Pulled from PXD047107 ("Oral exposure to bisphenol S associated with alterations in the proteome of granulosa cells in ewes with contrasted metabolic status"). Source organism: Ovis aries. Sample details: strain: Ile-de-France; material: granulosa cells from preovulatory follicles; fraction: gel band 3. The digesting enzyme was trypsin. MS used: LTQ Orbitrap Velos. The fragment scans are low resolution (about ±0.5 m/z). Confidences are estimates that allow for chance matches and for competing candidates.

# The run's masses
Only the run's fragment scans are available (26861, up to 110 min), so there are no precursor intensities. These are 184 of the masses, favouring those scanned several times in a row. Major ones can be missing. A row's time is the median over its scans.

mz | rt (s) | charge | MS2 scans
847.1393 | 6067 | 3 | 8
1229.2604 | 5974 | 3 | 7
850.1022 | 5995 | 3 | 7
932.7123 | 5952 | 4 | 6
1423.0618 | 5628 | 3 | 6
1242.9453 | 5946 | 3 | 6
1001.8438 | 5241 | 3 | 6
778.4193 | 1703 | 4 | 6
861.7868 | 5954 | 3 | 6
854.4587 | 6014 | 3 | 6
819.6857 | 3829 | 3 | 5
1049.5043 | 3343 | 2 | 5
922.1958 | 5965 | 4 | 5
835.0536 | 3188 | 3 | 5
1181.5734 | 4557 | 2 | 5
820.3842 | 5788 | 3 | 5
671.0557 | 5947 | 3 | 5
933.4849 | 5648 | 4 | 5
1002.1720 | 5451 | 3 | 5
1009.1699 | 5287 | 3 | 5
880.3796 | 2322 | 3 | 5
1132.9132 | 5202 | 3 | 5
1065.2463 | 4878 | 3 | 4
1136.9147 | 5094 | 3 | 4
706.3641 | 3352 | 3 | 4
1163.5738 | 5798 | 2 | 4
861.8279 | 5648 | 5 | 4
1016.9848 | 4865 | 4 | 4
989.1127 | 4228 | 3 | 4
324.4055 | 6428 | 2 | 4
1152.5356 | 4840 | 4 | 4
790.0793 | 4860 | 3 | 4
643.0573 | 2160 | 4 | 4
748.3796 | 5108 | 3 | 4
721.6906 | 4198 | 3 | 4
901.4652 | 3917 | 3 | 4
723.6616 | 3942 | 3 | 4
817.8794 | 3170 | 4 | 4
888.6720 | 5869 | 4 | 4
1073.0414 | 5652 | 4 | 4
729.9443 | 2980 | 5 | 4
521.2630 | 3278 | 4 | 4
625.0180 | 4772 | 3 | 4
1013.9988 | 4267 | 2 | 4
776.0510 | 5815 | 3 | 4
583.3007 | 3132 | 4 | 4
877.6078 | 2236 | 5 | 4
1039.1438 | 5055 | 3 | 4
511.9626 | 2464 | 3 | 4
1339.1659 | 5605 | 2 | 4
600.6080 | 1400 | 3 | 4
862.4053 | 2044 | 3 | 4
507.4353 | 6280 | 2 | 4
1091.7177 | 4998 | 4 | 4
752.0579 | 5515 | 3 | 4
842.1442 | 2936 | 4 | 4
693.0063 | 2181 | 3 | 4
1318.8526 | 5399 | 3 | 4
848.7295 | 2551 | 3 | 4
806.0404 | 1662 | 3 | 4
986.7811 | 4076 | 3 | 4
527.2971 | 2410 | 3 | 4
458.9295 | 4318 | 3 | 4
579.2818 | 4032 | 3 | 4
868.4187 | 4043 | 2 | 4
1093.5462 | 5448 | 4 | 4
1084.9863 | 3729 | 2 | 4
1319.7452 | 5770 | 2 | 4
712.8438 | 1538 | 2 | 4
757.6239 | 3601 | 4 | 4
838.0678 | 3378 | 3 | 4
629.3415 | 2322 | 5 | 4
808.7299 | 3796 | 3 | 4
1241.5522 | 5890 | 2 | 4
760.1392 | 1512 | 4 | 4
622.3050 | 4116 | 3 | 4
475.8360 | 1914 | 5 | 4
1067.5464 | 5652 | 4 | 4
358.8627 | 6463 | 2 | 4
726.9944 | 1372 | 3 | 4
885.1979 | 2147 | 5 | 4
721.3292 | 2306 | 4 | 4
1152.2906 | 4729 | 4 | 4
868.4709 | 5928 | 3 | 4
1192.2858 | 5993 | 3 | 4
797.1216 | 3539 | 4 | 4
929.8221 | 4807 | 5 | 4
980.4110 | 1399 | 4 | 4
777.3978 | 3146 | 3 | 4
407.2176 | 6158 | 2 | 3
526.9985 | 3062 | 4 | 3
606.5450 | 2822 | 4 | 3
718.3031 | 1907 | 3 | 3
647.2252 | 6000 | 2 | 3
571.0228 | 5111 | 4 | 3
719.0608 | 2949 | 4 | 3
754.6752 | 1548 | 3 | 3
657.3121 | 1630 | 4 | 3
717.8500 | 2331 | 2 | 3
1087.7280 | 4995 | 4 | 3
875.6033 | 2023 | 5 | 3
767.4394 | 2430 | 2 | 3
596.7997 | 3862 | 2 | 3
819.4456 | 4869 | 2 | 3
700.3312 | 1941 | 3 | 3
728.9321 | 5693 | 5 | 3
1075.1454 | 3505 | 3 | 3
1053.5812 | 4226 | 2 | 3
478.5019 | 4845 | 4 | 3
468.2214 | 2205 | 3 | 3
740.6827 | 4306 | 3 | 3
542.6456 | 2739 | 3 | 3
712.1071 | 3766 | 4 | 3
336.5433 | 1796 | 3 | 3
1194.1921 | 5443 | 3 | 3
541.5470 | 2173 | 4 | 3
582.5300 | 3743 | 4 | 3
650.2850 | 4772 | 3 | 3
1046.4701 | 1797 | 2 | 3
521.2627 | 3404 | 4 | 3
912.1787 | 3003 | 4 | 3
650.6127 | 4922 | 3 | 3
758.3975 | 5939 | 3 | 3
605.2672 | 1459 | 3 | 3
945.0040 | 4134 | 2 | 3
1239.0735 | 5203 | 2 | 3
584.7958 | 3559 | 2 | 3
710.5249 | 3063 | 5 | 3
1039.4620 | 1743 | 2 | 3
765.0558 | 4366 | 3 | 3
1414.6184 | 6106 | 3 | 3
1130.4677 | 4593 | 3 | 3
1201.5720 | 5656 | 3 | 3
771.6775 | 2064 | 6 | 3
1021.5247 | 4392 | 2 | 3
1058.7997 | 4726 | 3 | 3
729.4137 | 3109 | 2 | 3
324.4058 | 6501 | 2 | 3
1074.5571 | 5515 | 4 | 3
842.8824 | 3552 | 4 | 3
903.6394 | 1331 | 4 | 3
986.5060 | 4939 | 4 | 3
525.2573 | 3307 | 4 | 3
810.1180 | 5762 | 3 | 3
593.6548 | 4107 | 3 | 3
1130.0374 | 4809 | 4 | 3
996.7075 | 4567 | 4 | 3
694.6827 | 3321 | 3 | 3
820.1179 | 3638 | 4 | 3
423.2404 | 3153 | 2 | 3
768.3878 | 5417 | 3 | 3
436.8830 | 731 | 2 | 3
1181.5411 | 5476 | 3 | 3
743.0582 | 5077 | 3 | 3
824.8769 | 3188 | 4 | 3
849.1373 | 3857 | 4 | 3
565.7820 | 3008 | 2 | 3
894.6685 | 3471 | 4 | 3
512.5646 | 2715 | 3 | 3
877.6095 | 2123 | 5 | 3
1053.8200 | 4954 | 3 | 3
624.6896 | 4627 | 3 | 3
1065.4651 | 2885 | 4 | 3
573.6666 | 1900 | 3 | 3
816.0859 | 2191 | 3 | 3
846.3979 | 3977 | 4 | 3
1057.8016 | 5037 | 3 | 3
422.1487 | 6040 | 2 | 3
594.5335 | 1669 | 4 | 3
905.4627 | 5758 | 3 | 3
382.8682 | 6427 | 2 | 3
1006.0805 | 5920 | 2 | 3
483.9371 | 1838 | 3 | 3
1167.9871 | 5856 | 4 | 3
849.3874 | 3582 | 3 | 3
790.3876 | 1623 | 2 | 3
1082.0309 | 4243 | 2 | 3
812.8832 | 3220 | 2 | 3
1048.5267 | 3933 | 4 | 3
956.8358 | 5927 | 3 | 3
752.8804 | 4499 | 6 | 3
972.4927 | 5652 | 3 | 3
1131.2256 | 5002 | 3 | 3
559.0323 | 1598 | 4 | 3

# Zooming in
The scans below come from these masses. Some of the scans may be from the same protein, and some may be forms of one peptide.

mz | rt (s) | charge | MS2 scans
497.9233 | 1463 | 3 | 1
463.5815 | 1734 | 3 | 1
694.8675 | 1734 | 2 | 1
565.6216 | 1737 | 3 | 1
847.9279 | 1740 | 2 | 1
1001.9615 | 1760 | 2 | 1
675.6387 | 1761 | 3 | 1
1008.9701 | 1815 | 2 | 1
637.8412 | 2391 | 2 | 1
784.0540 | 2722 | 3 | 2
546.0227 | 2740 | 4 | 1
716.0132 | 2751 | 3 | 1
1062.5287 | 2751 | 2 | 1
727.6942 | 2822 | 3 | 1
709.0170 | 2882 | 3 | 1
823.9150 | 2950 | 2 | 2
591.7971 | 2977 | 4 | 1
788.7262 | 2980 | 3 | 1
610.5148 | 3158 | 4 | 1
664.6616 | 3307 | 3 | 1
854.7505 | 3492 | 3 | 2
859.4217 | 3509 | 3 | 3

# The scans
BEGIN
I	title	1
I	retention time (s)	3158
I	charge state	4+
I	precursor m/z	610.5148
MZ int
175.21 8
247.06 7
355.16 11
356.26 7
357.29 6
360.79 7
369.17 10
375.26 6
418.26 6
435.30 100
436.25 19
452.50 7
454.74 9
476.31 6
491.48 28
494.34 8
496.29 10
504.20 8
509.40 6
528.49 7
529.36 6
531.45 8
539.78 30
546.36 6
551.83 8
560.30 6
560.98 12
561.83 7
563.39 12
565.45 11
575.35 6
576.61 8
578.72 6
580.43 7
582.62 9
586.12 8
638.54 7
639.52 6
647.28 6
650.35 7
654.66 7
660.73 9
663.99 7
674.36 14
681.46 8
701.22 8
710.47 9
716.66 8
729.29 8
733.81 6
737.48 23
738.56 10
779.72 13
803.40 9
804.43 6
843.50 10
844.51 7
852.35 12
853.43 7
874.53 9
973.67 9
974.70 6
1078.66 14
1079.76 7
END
Possible sequences:
1) NGGETSEMYLIQPEDSSKPYR with a calcium ion in place of two protons (+37.947 Da) (unlocalised) - 0.90
Fragment assignments: 175.21 [y1], 369.17 [y6++], 418.26 [y3-NH3], 435.30 [y3], 436.25 [y3 M+1], 491.48 [y8++], 539.78 [y9++], 551.83 [b10-H2O++], 560.98 [b10++], 563.39 [y4], 650.35 [y5], 660.73 [y11++], 681.46 [b12++], 737.48 [y6], 738.56 [y6 M+1], 1078.66 [y9], 1079.76 [y9 M+1]

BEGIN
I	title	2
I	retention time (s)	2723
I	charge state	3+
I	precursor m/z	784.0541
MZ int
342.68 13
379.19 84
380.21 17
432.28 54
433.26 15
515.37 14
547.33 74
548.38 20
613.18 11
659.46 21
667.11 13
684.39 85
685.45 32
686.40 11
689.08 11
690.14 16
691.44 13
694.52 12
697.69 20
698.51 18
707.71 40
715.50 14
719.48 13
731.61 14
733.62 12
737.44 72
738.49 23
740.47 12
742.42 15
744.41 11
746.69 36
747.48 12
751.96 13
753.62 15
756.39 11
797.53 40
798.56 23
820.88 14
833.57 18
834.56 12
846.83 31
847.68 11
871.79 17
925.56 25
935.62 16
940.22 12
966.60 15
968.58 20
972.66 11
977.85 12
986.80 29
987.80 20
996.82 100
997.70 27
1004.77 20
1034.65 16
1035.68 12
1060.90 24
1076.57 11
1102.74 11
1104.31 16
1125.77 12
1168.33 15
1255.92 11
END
Possible sequences:
1) TEKGGWTVIQNRQDGSVDFGR - 0.90
Fragment assignments: 379.19 [y3], 380.21 [y3 M+1], 659.46 [b6], 690.14 [y12++], 707.71 [y19+++], 719.48 [y7-H2O], 737.44 [y7], 738.49 [y7 M+1], 742.42 [b7-H2O], 746.69 [y13++], 846.83 [y15++], 972.66 [b9], 986.80 [b18++], 996.82 [y18++], 1060.90 [y19++]

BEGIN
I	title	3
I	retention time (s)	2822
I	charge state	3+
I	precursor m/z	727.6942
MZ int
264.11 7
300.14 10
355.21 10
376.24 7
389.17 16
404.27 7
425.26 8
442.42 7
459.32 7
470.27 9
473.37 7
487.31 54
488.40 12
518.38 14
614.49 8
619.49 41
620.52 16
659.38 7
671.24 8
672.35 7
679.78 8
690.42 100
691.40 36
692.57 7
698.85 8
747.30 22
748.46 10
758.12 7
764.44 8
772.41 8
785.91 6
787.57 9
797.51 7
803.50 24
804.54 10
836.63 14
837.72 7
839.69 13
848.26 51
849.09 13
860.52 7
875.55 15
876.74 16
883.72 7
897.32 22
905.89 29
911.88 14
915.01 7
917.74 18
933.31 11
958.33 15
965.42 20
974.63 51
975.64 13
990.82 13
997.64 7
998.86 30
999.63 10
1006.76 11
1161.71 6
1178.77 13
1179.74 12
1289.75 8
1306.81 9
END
Possible sequences:
1) (+57.02)-KWDPYKQGFGNIATNAEGK - 0.50
2) K(+57.02)WDPYKQGFGNIATNAEGK - 0.35
Fragment assignments (first sequence): 355.21 [b2-NH3], 404.27 [y4], 470.27 [b3-NH3], 487.31 [b3], 488.40 [b3 M+1], 518.38 [y5], 619.49 [y6], 620.52 [y6 M+1], 690.42 [y7], 691.40 [y7 M+1], 803.50 [y8], 804.54 [y8 M+1], 848.26 [y16++], 875.55 [b6], 905.89 [y17++], 974.63 [y10], 998.86 [y18++], 1161.71 [y12-NH3], 1178.77 [y12], 1179.74 [y12 M+1], 1289.75 [y13-NH3], 1306.81 [y13]

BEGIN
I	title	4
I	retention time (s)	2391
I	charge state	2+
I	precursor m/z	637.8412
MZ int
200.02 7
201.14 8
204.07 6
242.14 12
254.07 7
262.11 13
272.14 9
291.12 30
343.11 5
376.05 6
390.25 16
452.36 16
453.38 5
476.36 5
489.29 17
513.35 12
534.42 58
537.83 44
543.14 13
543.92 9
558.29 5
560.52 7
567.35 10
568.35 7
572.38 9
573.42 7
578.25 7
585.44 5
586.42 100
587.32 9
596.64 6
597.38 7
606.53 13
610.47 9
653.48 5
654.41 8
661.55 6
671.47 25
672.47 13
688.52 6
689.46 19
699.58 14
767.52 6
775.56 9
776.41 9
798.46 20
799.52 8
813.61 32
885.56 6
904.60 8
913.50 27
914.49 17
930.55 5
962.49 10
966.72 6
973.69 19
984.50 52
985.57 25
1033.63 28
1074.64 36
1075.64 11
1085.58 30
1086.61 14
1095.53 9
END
Possible sequences:
1) TVTC(+57.02)NIPVVSGK - 0.99
Fragment assignments: 201.14 [b2], 204.07 [y2], 291.12 [y3], 390.25 [y4], 489.29 [y5], 537.83 [y10++], 558.29 [b5-H2O], 586.42 [y6], 587.32 [y6 M+1], 671.47 [b6-H2O], 672.47 [b6-H2O M+1], 689.46 [b6], 699.58 [y7], 813.61 [y8], 885.56 [b8], 966.72 [b9-H2O], 973.69 [y9], 984.50 [b9], 985.57 [b9 M+1], 1074.64 [y10], 1075.64 [y10 M+1]

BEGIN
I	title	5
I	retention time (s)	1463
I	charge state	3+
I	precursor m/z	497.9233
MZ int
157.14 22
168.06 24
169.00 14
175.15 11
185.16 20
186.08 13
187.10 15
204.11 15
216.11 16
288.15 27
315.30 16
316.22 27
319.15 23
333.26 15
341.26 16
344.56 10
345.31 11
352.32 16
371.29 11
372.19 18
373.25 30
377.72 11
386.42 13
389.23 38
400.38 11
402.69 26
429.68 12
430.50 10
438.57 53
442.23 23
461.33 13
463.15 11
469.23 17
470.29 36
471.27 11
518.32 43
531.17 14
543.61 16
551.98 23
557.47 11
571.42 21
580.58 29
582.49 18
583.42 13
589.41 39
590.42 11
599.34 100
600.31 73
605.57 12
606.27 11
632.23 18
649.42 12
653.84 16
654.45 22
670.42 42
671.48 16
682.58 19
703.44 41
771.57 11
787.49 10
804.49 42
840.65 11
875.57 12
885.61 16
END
Possible sequences:
1) QGFGNIATNAEGK(+57.02)K - 0.40
2) QGFGNIATNAEGKK(+57.02) - 0.30
Fragment assignments (first sequence): 315.30 [y2-NH3], 316.22 [b3-NH3], 333.26 [b3], 371.29 [y3-H2O], 372.19 [b4-H2O or y3-NH3], 373.25 [b4-NH3], 386.42 [b8-H2O++], 389.23 [y3], 402.69 [y7++], 438.57 [y8++], 518.32 [y4], 551.98 [y10++], 571.42 [y5-H2O or y11-H2O++], 580.58 [y11++], 589.41 [y5], 590.42 [y5 M+1], 599.34 [b6-H2O], 653.84 [y12++], 670.42 [b7-H2O], 671.48 [b7-H2O M+1], 682.58 [y13++], 703.44 [y6], 804.49 [y7], 875.57 [y8]

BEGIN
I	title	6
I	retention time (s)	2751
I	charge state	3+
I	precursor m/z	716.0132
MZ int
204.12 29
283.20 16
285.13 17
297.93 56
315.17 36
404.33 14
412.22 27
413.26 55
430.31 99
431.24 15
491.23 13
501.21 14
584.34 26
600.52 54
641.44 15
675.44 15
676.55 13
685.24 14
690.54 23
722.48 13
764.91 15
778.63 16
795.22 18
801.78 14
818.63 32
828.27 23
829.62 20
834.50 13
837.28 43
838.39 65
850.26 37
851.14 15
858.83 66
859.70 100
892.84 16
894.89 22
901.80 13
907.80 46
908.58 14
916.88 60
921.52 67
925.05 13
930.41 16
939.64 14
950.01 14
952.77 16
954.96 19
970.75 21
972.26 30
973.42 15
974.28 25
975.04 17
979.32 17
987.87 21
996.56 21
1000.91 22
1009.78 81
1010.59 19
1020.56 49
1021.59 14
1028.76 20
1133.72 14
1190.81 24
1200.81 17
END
Possible sequences:
1) KWDPYKQGFGNIATNAEGK plus a sodium ion in place of a proton (+21.982 Da), site not determined - 0.90
Fragment assignments: 204.12 [y2], 315.17 [b2], 412.22 [b3-H2O], 413.26 [y8++ or b3-NH3], 430.31 [b3], 431.24 [b3 M+1], 641.44 [y6], 690.54 [b5], 795.22 [b14-H2O++], 818.63 [b6], 858.83 [y16++], 916.88 [y17++], 939.64 [y9], 972.26 [b17++], 996.56 [y10], 1009.78 [y18++], 1200.81 [y12]

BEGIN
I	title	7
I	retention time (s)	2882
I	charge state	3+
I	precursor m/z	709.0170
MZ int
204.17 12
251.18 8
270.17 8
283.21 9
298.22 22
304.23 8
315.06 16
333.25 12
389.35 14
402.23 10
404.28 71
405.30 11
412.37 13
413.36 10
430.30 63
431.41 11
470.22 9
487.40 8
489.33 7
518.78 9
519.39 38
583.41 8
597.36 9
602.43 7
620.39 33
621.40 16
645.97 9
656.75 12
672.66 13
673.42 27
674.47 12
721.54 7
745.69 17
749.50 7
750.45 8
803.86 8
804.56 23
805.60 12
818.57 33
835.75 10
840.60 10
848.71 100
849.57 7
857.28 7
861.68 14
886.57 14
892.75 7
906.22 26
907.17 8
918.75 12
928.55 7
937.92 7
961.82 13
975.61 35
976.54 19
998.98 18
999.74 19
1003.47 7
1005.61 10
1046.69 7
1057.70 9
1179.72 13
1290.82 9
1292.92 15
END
Relative to scan 6, the neutral mass is about 20.99 Da lighter. Shared peaks include scan 6's b3, b6 and y2. Moved by the same mass, divided by the ion's charge: that scan's b17++ to 961.82, y6 to 620.39, y10 to 975.61, y12 to 1179.72, y16++ to 848.71.
Possible sequences:
1) KWDPYKQGFGNIATN(+0.98)AEGK - 0.98
Fragment assignments: 204.17 [y2], 298.22 [b2-NH3], 333.25 [y3], 404.28 [y4], 405.30 [y4 M+1], 412.37 [b3-H2O], 430.30 [b3], 431.41 [b3 M+1], 519.39 [y5], 602.43 [y6-H2O], 620.39 [y6], 621.40 [y6 M+1], 673.42 [b5-NH3 or y7-H2O], 804.56 [y8], 805.60 [y8 M+1], 818.57 [b6], 848.71 [y16++], 861.68 [b15++], 906.22 [y17++], 928.55 [b7-H2O], 961.82 [b17++], 975.61 [y10], 976.54 [y10 M+1], 998.98 [y18++], 1179.72 [y12]

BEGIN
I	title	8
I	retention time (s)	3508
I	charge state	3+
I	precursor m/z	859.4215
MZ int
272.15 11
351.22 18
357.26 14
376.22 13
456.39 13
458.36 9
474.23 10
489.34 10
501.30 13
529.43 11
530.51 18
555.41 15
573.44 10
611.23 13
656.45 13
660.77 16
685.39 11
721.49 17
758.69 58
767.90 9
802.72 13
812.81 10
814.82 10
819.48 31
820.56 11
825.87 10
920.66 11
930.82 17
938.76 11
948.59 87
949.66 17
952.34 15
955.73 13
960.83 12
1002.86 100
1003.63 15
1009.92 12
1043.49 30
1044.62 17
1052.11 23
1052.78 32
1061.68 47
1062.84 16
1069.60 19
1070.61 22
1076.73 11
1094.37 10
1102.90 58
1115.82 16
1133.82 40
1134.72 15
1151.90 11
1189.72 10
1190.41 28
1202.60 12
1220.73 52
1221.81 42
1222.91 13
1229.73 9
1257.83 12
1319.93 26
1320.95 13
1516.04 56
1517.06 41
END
Possible sequences:
1) TPC(+71.04)TVTC(+57.02)NIPVVSGKEC(+57.02)EEIIR - 0.85
Fragment assignments: 456.39 [b4-H2O], 530.51 [y4], 555.41 [b5-H2O], 573.44 [b5], 611.23 [y10++], 656.45 [b6-H2O], 660.77 [y11++], 758.69 [y13++], 819.48 [y6], 820.56 [y6 M+1], 948.59 [y7 or b8], 952.34 [y16++], 1002.86 [y17++], 1052.11 [y18++], 1061.68 [b9], 1062.84 [b9 M+1], 1076.73 [y8], 1102.90 [y19++], 1115.82 [y9-H2O], 1133.82 [y9], 1134.72 [y9 M+1], 1189.72 [y20++], 1220.73 [y10], 1221.81 [y10 M+1], 1257.83 [b11], 1319.93 [y11], 1320.95 [y11 M+1], 1516.04 [y13], 1517.06 [y13 M+1]

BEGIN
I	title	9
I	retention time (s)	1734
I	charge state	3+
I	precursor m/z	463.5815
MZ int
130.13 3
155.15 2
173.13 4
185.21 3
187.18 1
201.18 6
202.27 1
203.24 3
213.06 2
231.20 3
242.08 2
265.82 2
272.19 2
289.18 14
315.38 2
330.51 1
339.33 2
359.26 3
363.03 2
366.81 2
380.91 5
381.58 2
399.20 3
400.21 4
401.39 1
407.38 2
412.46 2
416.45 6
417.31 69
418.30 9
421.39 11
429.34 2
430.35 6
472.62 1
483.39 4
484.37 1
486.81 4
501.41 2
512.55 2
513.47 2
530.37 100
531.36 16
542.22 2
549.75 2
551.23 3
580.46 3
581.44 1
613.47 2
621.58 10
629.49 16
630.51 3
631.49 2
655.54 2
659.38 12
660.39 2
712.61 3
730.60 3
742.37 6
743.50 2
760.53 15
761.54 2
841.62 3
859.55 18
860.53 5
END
Possible sequences:
1) TEKGGWTVIQNR - 0.99
Fragment assignments: 203.24 [a2], 231.20 [b2], 265.82 [y4++], 289.18 [y2], 359.26 [b3], 417.31 [y3], 418.30 [y3 M+1], 421.39 [b8-H2O++], 486.81 [b9++], 530.37 [y4], 531.36 [y4 M+1], 629.49 [y5], 630.51 [y5 M+1], 659.38 [b6], 660.39 [b6 M+1], 730.60 [y6], 760.53 [b7], 761.54 [b7 M+1], 859.55 [b8], 860.53 [b8 M+1]

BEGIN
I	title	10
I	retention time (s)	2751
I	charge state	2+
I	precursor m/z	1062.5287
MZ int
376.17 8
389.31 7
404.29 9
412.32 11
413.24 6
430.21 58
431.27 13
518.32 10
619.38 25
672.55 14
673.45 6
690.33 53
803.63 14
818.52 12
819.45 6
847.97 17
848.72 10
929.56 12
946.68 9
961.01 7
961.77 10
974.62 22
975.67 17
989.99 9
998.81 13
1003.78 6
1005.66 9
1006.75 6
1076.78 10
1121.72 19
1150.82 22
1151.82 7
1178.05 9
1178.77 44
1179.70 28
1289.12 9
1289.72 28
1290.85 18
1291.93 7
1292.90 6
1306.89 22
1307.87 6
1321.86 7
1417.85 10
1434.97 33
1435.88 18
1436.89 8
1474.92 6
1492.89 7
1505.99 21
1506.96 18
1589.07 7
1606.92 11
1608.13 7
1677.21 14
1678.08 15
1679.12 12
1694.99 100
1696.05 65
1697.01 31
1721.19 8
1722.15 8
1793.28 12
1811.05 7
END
Relative to scan 7, the neutral mass is about 0.99 Da lighter. The peaks in common include scan 7's b3, b6, y4 and y18++.
Possible sequences:
1) KWDPYKQGFGNIATNAEGK - 0.99
Fragment assignments: 404.29 [y4], 412.32 [b3-H2O], 430.21 [b3], 431.27 [b3 M+1], 518.32 [y5], 619.38 [y6], 672.55 [b5-H2O or y7-H2O], 690.33 [y7 or b5], 803.63 [y8], 818.52 [b6], 819.45 [b6 M+1], 847.97 [y16++], 929.56 [b7-NH3], 946.68 [b7], 974.62 [y10], 998.81 [y18++], 1003.78 [b8], 1121.72 [y11], 1150.82 [b9], 1151.82 [b9 M+1], 1178.77 [y12], 1179.70 [y12 M+1], 1289.72 [y13-NH3], 1290.85 [y13-NH3 M+1], 1306.89 [y13], 1307.87 [y13 M+1], 1321.86 [b11], 1417.85 [b12-NH3 or y14-NH3], 1434.97 [y14], 1435.88 [y14 M+1], 1505.99 [b13], 1506.96 [b13 M+1], 1589.07 [b14-H2O], 1606.92 [b14], 1694.99 [y16], 1696.05 [y16 M+1], 1721.19 [b15], 1722.15 [b15 M+1]

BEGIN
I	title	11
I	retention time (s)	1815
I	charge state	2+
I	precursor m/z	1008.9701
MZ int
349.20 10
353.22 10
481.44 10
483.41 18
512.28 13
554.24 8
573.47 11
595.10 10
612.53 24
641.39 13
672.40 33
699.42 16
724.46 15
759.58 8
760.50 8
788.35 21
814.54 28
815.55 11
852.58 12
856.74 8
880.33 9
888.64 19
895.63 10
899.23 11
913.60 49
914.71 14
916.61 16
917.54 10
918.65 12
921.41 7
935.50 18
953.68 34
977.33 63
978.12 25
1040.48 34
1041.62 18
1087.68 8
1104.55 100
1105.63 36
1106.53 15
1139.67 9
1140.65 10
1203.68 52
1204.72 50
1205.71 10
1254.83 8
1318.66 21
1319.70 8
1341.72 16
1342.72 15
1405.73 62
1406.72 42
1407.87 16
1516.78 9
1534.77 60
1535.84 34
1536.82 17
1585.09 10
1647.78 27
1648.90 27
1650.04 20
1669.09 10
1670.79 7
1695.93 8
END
Possible sequences:
1) IQKLESDVSTQM(+15.99)EYC(+71.04)R - 0.75
Fragment assignments: 349.20 [y2], 353.22 [b3-NH3], 483.41 [b4], 512.28 [y3], 612.53 [b5], 641.39 [y4], 699.42 [b6], 788.35 [y5], 814.54 [b7], 815.55 [b7 M+1], 888.64 [y14++], 895.63 [b8-H2O], 913.60 [b8], 914.71 [b8 M+1], 916.61 [y6], 917.54 [y6 M+1], 1087.68 [y8-NH3], 1104.55 [y8], 1105.63 [y8 M+1], 1203.68 [y9], 1318.66 [y10], 1319.70 [y10 M+1], 1405.73 [y11], 1406.72 [y11 M+1], 1516.78 [y12-H2O], 1534.77 [y12], 1535.84 [y12 M+1], 1647.78 [y13], 1648.90 [y13 M+1]

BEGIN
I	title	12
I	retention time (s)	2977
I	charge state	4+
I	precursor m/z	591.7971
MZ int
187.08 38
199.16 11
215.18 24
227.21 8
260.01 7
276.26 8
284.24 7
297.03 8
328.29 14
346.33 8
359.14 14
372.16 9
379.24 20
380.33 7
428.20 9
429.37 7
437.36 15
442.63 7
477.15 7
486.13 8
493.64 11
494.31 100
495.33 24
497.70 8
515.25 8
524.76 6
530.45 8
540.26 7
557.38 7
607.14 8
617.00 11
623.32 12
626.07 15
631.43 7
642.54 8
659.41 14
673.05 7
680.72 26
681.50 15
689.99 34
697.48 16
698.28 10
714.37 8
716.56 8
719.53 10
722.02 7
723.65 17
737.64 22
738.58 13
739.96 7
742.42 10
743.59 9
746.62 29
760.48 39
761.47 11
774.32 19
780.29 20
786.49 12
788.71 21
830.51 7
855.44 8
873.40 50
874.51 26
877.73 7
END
Compared with scan 2, the neutral mass is about 14.02 Da heavier. The peaks in common include that scan's y3, y12++ and y13++.
Possible sequences:
1) TE(+14.02)KGGWTVIQNRQDGSVDFGR - 0.60
2) TEK(+14.02)GGWTVIQNRQDGSVDFGR - 0.15
Fragment assignments (first sequence): 187.08 [b3++], 215.18 [y2-NH3], 227.21 [b2-H2O], 379.24 [y3], 380.33 [y3 M+1], 437.36 [b8++], 494.31 [y4], 495.33 [y4 M+1], 626.07 [y11++], 689.99 [y12++], 737.64 [y7 or y13-H2O++], 746.62 [y13++], 774.32 [b7], 855.44 [b8-H2O], 873.40 [b8], 874.51 [b8 M+1]

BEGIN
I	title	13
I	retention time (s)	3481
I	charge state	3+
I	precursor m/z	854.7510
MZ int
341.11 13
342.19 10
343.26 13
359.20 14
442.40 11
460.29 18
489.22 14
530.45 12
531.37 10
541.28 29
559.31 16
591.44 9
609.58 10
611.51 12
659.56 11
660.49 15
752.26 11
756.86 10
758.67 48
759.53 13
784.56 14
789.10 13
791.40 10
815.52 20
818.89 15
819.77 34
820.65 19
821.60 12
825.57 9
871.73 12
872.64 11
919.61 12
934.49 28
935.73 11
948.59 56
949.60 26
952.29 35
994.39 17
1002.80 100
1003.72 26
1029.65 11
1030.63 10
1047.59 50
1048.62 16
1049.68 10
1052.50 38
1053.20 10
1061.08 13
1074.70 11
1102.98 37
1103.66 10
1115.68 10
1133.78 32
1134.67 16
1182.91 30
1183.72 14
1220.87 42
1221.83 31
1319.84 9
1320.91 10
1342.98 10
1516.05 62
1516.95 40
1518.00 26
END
Compared with scan 8, this peptide measures about 14.01 Da lighter. Recurring here: that scan's y10, y11, y13, y13++, y16++, y17++, y18++ and y19++. Shifted by that mass, divided by the ion's charge: that scan's b5 to 559.31, b9 to 1047.59, y20++ to 1182.91.
Possible sequences:
1) TPC(+57.02)TVTC(+57.02)NIPVVSGKEC(+57.02)EEIIR - 0.99
Fragment assignments: 359.20 [b3], 442.40 [b4-H2O], 460.29 [b4], 530.45 [y4], 559.31 [b5], 659.56 [y5], 660.49 [b6 or y11++], 758.67 [y13++], 789.10 [y20+++], 819.77 [y6], 820.65 [y6 M+1], 934.49 [b8], 948.59 [y7], 949.60 [y7 M+1], 952.29 [y16++], 1002.80 [y17++], 1029.65 [b9-H2O], 1047.59 [b9], 1048.62 [b9 M+1], 1052.50 [y18++], 1102.98 [y19++], 1115.68 [y9-H2O], 1133.78 [y9], 1134.67 [y9 M+1], 1182.91 [y20++], 1220.87 [y10], 1221.83 [y10 M+1], 1319.84 [y11], 1320.91 [y11 M+1], 1342.98 [b12], 1516.05 [y13], 1516.95 [y13 M+1]

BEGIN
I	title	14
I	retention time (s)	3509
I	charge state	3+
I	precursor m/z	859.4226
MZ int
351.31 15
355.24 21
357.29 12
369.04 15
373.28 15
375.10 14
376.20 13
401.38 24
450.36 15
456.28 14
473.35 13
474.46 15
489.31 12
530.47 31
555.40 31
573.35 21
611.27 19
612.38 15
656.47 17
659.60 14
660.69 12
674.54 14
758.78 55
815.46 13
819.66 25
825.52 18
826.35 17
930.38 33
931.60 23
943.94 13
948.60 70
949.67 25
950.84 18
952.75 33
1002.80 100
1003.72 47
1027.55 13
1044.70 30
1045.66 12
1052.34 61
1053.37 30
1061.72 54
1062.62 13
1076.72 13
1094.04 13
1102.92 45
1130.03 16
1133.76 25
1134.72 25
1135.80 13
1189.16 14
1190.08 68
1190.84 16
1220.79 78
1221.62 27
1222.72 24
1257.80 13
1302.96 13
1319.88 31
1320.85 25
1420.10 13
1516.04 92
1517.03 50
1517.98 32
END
Same precursor as scan 8 and at about the same time. The peaks in common include scan 8's y10, y10++, y11, y13, y13++, y17++, y18++ and y19++.
Possible sequences:
1) TPC(+71.04)TVTC(+57.02)NIPVVSGKEC(+57.02)EEIIR - 0.85
Fragment assignments: 355.24 [b3-H2O], 373.28 [b3], 474.46 [b4], 530.47 [y4], 555.40 [b5-H2O], 573.35 [b5], 611.27 [y10++], 656.47 [b6-H2O], 659.60 [y5], 674.54 [b6], 758.78 [y13++], 819.66 [y6], 948.60 [y7 or b8], 1002.80 [y17++], 1044.70 [b9-NH3], 1045.66 [b9-NH3 M+1], 1052.34 [y18++], 1061.72 [b9], 1062.62 [b9 M+1], 1076.72 [y8], 1102.92 [y19++], 1133.76 [y9], 1220.79 [y10], 1221.62 [y10 M+1], 1257.80 [b11], 1319.88 [y11], 1320.85 [y11 M+1], 1516.04 [y13], 1517.03 [y13 M+1]

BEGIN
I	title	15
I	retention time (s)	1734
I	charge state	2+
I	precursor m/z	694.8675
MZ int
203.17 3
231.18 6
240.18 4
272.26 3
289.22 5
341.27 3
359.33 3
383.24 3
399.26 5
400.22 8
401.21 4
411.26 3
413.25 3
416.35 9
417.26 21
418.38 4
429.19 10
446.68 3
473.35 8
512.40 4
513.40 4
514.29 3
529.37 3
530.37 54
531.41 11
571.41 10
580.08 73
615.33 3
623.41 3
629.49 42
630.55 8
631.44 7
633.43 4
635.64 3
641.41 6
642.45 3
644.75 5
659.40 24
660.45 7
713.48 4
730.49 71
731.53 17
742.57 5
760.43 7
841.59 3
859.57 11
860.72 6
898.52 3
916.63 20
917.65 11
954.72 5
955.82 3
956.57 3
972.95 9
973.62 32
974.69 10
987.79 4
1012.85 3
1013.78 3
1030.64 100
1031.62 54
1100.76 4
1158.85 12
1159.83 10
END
The same neutral mass as scan 9, in a different charge state and at about the same time. Recurring here: that scan's b6, b7, b8, y2, y3, y4, y5 and y6.
Possible sequences:
1) TEKGGWTVIQNR - 0.99
Fragment assignments: 203.17 [a2], 231.18 [b2], 272.26 [y2-NH3], 289.22 [y2], 341.27 [b3-H2O], 359.33 [b3], 399.26 [b4-NH3], 400.22 [y3-NH3], 416.35 [b4], 417.26 [y3], 418.38 [y3 M+1], 473.35 [b5], 512.40 [y4-H2O], 513.40 [y4-NH3], 530.37 [y4], 531.41 [y4 M+1], 580.08 [y10++], 629.49 [y5], 630.55 [y5 M+1], 641.41 [b6-H2O], 659.40 [b6], 660.45 [b6 M+1], 713.48 [y6-NH3], 730.49 [y6], 731.53 [y6 M+1], 742.57 [b7-H2O], 760.43 [b7], 841.59 [b8-H2O], 859.57 [b8], 860.72 [b8 M+1], 898.52 [y7-H2O], 916.63 [y7], 917.65 [y7 M+1], 954.72 [b9-H2O], 955.82 [b9-H2O M+1], 973.62 [y8], 974.69 [y8 M+1], 1030.64 [y9], 1031.62 [y9 M+1], 1100.76 [b10], 1158.85 [y10], 1159.83 [y10 M+1]

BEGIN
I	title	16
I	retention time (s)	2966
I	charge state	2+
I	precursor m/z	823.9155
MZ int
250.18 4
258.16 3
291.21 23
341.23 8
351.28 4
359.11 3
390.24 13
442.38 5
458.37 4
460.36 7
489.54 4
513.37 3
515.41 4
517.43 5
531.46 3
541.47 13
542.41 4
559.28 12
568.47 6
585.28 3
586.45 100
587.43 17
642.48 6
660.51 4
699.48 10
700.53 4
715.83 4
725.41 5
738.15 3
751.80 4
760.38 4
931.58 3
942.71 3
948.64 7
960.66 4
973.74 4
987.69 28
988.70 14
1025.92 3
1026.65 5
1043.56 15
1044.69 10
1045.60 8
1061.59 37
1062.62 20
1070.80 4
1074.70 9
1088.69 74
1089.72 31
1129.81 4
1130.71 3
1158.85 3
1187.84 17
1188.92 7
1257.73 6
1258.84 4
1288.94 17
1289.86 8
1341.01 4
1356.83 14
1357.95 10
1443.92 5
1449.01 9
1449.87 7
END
Compared with scan 8, this peptide measures about 929.43 Da lighter. The peaks in common include that scan's b9 and b11. Moved by the same mass: scan 8's y10 to 291.21 (y3 here), y11 to 390.24 (y4 here), y13 to 586.45 (y6 here).
Possible sequences:
1) TPC(+57.02)TVTC(+71.04)NIPVVSGK - 0.75
Fragment assignments: 291.21 [y3], 341.23 [b3-H2O], 359.11 [b3], 390.24 [y4], 442.38 [b4-H2O], 460.36 [b4], 489.54 [y5], 531.46 [a5], 541.47 [b5-H2O], 542.41 [b5-H2O M+1], 559.28 [b5], 568.47 [y6-H2O], 586.45 [y6], 587.43 [y6 M+1], 642.48 [b6-H2O], 660.51 [b6], 699.48 [y7], 700.53 [y7 M+1], 931.58 [b8-NH3], 948.64 [b8], 987.69 [y9], 988.70 [y9 M+1], 1043.56 [b9-H2O], 1044.69 [b9-H2O M+1], 1061.59 [b9], 1062.62 [b9 M+1], 1070.80 [y10-H2O], 1088.69 [y10], 1089.72 [y10 M+1], 1187.84 [y11], 1188.92 [y11 M+1], 1257.73 [b11], 1258.84 [b11 M+1], 1288.94 [y12], 1289.86 [y12 M+1], 1356.83 [b12], 1357.95 [b12 M+1], 1443.92 [b13], 1449.01 [y13], 1449.87 [y13 M+1]

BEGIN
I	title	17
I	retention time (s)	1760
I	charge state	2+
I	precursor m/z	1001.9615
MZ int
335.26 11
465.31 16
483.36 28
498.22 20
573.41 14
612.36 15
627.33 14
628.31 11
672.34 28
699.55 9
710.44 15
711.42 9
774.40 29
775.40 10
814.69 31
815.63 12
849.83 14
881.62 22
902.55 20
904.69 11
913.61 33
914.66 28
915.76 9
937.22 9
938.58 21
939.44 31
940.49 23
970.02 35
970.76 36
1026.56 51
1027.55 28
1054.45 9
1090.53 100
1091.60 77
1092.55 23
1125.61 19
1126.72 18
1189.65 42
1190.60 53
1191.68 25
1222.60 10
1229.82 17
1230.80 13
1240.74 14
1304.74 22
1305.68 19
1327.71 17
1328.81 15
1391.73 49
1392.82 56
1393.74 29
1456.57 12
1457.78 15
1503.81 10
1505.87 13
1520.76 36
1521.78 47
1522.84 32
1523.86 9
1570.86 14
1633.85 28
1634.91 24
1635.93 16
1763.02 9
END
Possible sequences:
1) IQKLESDVSTQM(+15.99)EYC(+57.02)R - 0.99
Fragment assignments: 335.26 [y2], 483.36 [b4], 498.22 [y3], 612.36 [b5], 627.33 [y4], 699.55 [b6], 774.40 [y5], 775.40 [y5 M+1], 814.69 [b7], 815.63 [b7 M+1], 881.62 [y14++], 902.55 [y6], 913.61 [b8], 1090.53 [y8], 1091.60 [y8 M+1], 1189.65 [y9], 1229.82 [b11], 1230.80 [b11 M+1], 1304.74 [y10], 1305.68 [y10 M+1], 1391.73 [y11], 1503.81 [y12-NH3], 1505.87 [b13], 1520.76 [y12], 1633.85 [y13], 1634.91 [y13 M+1]

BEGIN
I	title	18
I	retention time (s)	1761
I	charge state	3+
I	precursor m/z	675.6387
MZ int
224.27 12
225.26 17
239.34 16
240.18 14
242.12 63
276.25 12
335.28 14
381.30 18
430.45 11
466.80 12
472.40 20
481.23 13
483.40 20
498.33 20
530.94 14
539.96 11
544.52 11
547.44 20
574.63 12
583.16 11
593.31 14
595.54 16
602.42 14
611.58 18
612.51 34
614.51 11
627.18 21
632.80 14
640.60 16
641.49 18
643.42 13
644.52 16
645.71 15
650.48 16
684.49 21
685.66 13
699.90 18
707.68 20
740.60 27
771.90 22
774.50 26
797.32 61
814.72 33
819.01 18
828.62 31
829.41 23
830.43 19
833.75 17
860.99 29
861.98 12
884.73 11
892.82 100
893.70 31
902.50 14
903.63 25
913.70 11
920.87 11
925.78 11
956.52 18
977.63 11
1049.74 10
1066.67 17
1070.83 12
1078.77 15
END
Possible sequences: not identified

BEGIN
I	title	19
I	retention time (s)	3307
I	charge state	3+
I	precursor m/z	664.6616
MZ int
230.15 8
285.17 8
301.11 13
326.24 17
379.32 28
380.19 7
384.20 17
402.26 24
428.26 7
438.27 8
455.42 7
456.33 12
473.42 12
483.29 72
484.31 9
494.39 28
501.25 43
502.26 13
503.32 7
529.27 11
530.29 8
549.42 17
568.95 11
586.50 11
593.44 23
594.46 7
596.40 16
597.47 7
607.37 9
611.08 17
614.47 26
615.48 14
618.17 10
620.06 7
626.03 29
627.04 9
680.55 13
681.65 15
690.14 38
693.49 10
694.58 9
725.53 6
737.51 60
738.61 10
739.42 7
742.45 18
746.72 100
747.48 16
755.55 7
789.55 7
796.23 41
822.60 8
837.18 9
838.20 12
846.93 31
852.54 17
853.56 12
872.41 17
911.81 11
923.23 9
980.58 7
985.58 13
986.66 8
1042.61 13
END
Against scan 2, this peptide measures about 358.18 Da lighter. The peaks in common include scan 2's y3, y7, y12++ and y13++. Moved by the same mass: scan 2's b6 to 301.11 (b3 here), b9 to 614.47 (b6 here).
Possible sequences:
1) GGWTVIQNRQDGSVDFGR - 0.99
Fragment assignments: 301.11 [b3], 379.32 [y3], 380.19 [y3 M+1], 402.26 [b4], 483.29 [b5-H2O], 484.31 [b5-H2O M+1], 494.39 [y4], 501.25 [b5], 502.26 [b5 M+1], 568.95 [y10++], 593.44 [y5], 594.46 [y5 M+1], 596.40 [b6-H2O], 597.47 [b6-H2O M+1], 614.47 [b6], 615.48 [b6 M+1], 626.03 [y11++], 680.55 [y6], 690.14 [y12++], 725.53 [b7-NH3], 737.51 [y7], 738.61 [y7 M+1], 742.45 [b7], 746.72 [y13++], 796.23 [y14++], 852.54 [y8], 980.58 [y9]

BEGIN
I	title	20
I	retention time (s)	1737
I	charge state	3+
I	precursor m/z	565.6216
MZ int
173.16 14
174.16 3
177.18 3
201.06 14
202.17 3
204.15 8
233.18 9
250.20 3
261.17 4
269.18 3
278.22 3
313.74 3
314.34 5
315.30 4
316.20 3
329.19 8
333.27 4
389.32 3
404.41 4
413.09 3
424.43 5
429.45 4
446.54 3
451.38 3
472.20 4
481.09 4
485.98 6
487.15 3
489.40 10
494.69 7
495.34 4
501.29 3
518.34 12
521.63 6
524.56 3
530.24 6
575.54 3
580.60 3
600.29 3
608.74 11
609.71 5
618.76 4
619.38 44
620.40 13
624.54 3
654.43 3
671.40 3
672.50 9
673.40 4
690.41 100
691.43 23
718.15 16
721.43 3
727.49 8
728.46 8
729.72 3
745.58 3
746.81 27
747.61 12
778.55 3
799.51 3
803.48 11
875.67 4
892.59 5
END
Against scan 10, the neutral mass is about 429.20 Da lighter. The peaks in common include that scan's y4, y5, y6 and y8. Shifted by that mass: that scan's b6 to 389.32 (b3 here), b9 to 721.43 (b6 here), b11 to 892.59 (b8 here).
Possible sequences:
1) PYKQGFGNIATNAEGK - 0.99
Fragment assignments: 204.15 [y2], 233.18 [a2], 261.17 [b2], 333.27 [y3], 389.32 [b3], 404.41 [y4], 489.40 [a4], 501.29 [y5-NH3], 518.34 [y5], 619.38 [y6], 620.40 [y6 M+1], 690.41 [y7], 691.43 [y7 M+1], 718.15 [y14++], 721.43 [b6], 746.81 [b14++], 778.55 [b7], 799.51 [y15++], 803.48 [y8], 892.59 [b8]

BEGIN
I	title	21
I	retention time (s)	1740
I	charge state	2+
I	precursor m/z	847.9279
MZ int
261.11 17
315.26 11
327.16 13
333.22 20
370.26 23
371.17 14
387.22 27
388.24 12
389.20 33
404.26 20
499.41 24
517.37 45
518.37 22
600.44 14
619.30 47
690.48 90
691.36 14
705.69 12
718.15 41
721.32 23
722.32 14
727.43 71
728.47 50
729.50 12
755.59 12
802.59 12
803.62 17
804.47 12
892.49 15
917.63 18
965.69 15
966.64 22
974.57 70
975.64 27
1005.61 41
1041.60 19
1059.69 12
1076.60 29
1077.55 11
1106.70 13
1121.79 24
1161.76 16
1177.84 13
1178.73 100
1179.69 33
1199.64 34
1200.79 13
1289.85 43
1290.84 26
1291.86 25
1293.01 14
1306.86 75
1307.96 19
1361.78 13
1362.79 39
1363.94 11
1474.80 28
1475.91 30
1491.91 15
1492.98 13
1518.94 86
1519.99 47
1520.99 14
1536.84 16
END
Same neutral mass as scan 20, in a different charge state and at about the same time. Shared peaks include that scan's b6, b8, y3, y4, y6, y7, y8 and y14++.
Possible sequences:
1) PYKQGFGNIATNAEGK - 0.99
Fragment assignments: 261.11 [b2], 315.26 [y3-H2O], 333.22 [y3], 387.22 [y4-NH3], 389.20 [b3], 404.26 [y4], 499.41 [b4-H2O], 517.37 [b4], 619.30 [y6], 690.48 [y7], 691.36 [y7 M+1], 718.15 [y14++], 721.32 [b6], 722.32 [b6 M+1], 803.62 [y8], 892.49 [b8], 917.63 [y9], 974.57 [y10], 975.64 [y10 M+1], 1005.61 [b9], 1059.69 [b10-NH3], 1076.60 [b10], 1077.55 [b10 M+1], 1121.79 [y11], 1177.84 [b11], 1178.73 [y12], 1179.69 [y12 M+1], 1306.86 [y13], 1307.96 [y13 M+1], 1362.79 [b13], 1363.94 [b13 M+1], 1474.80 [b14-NH3], 1475.91 [b14-NH3 M+1], 1491.91 [b14], 1492.98 [b14 M+1]

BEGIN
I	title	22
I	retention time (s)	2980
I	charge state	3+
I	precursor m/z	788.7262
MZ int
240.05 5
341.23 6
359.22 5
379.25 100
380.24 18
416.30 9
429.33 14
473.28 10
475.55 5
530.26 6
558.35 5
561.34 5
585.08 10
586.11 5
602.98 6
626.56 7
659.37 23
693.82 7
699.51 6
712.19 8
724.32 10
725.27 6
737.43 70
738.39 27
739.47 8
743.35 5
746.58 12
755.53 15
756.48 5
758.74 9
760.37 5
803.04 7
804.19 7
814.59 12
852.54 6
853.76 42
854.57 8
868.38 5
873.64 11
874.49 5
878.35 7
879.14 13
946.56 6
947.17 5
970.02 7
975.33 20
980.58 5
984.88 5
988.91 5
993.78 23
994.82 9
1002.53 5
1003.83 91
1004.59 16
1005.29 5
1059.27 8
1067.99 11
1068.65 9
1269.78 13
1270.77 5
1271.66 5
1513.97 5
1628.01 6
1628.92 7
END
Possible sequences: unassigned

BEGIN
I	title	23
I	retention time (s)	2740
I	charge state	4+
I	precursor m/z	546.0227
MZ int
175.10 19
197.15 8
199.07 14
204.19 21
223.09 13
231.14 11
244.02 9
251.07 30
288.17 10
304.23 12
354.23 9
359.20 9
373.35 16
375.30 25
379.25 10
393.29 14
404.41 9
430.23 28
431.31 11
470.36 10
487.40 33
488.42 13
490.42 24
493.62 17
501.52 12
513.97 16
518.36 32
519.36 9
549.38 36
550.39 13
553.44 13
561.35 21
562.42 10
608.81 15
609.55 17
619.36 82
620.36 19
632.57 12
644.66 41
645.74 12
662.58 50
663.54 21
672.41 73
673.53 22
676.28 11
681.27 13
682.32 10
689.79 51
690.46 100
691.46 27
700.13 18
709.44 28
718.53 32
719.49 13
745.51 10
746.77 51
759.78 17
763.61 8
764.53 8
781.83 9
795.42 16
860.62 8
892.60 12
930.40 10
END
Possible sequences:
1) K(+57.02)WDPYKQGFGNIATNAEGK - 0.30
2) (+57.02)-KWDPYKQGFGNIATNAEGK - 0.25
3) KWDPYK(+57.02)QGFGNIATNAEGK - 0.05
Fragment assignments (first sequence): 204.19 [y2], 354.23 [b2-H2O], 404.41 [y4], 487.40 [b3], 488.42 [b3 M+1], 518.36 [y5], 519.36 [y5 M+1], 561.35 [y11++], 619.36 [y6], 620.36 [y6 M+1], 672.41 [y7-H2O], 673.53 [y7-H2O M+1], 689.79 [b11++], 690.46 [y7], 691.46 [y7 M+1], 746.77 [b12++]

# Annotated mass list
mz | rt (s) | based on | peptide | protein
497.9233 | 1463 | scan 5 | QGFGNIATNAEGK(+57.02)K (only a guess) | Fibrinogen beta chain (A0A836CUX2), if the peptide is right
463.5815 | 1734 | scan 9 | TEKGGWTVIQNR | Fibrinogen beta chain (A0A836CUX2)
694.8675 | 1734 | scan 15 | TEKGGWTVIQNR | Fibrinogen beta chain (A0A836CUX2)
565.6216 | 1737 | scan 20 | PYKQGFGNIATNAEGK | Fibrinogen beta chain (A0A836CUX2)
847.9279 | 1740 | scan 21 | PYKQGFGNIATNAEGK | Fibrinogen beta chain (A0A836CUX2)
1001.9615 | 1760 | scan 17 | IQKLESDVSTQM(+15.99)EYC(+57.02)R | Fibrinogen beta chain (A0A836CUX2)
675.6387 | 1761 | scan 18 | unknown | -
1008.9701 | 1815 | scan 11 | IQKLESDVSTQM(+15.99)EYC(+71.04)R (uncertain) | Fibrinogen beta chain (A0A836CUX2), if the peptide is right
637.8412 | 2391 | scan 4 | TVTC(+57.02)NIPVVSGK | Fibrinogen beta chain (A0A836CUX2)
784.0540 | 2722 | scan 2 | TEKGGWTVIQNRQDGSVDFGR | Fibrinogen beta chain (A0A836CUX2)
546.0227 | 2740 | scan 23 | K(+57.02)WDPYKQGFGNIATNAEGK (only a guess) | Fibrinogen beta chain (A0A836CUX2), if the peptide is right
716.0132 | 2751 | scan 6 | KWDPYKQGFGNIATNAEGK + a sodium ion in place of a proton (+21.982 Da) (site open) | Fibrinogen beta chain (A0A836CUX2)
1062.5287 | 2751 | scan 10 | KWDPYKQGFGNIATNAEGK | Fibrinogen beta chain (A0A836CUX2)
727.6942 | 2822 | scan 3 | (+57.02)-KWDPYKQGFGNIATNAEGK (site uncertain) | Fibrinogen beta chain (A0A836CUX2)
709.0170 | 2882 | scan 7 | KWDPYKQGFGNIATN(+0.98)AEGK | Fibrinogen beta chain (A0A836CUX2)
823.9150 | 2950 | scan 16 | TPC(+57.02)TVTC(+71.04)NIPVVSGK (uncertain) | Fibrinogen beta chain (A0A836CUX2), if the peptide is right
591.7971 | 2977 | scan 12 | TE(+14.02)KGGWTVIQNRQDGSVDFGR (uncertain) | Fibrinogen beta chain (A0A836CUX2), if the peptide is right
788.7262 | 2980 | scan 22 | unknown | -
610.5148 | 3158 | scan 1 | NGGETSEMYLIQPEDSSKPYR with a calcium ion in place of two protons (+37.947 Da); the site is not settled | Fibrinogen beta chain (A0A836CUX2)
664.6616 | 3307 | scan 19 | GGWTVIQNRQDGSVDFGR | Fibrinogen beta chain (A0A836CUX2)
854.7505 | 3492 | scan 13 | TPC(+57.02)TVTC(+57.02)NIPVVSGKEC(+57.02)EEIIR | Fibrinogen beta chain (A0A836CUX2)
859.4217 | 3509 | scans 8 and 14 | TPC(+71.04)TVTC(+57.02)NIPVVSGKEC(+57.02)EEIIR | Fibrinogen beta chain (A0A836CUX2)

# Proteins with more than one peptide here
- Scans 1, 2, 3, 4, 6, 7, 8, 9, 10, 13, 14, 15, 17, 19, 20 and 21: 9 peptides of Fibrinogen beta chain (JEQ12_007054, A0A836CUX2). These scans cover residues 212-270 and 277-316 of its 494 residues. Scans 5, 11, 12, 16 and 23 may belong here too.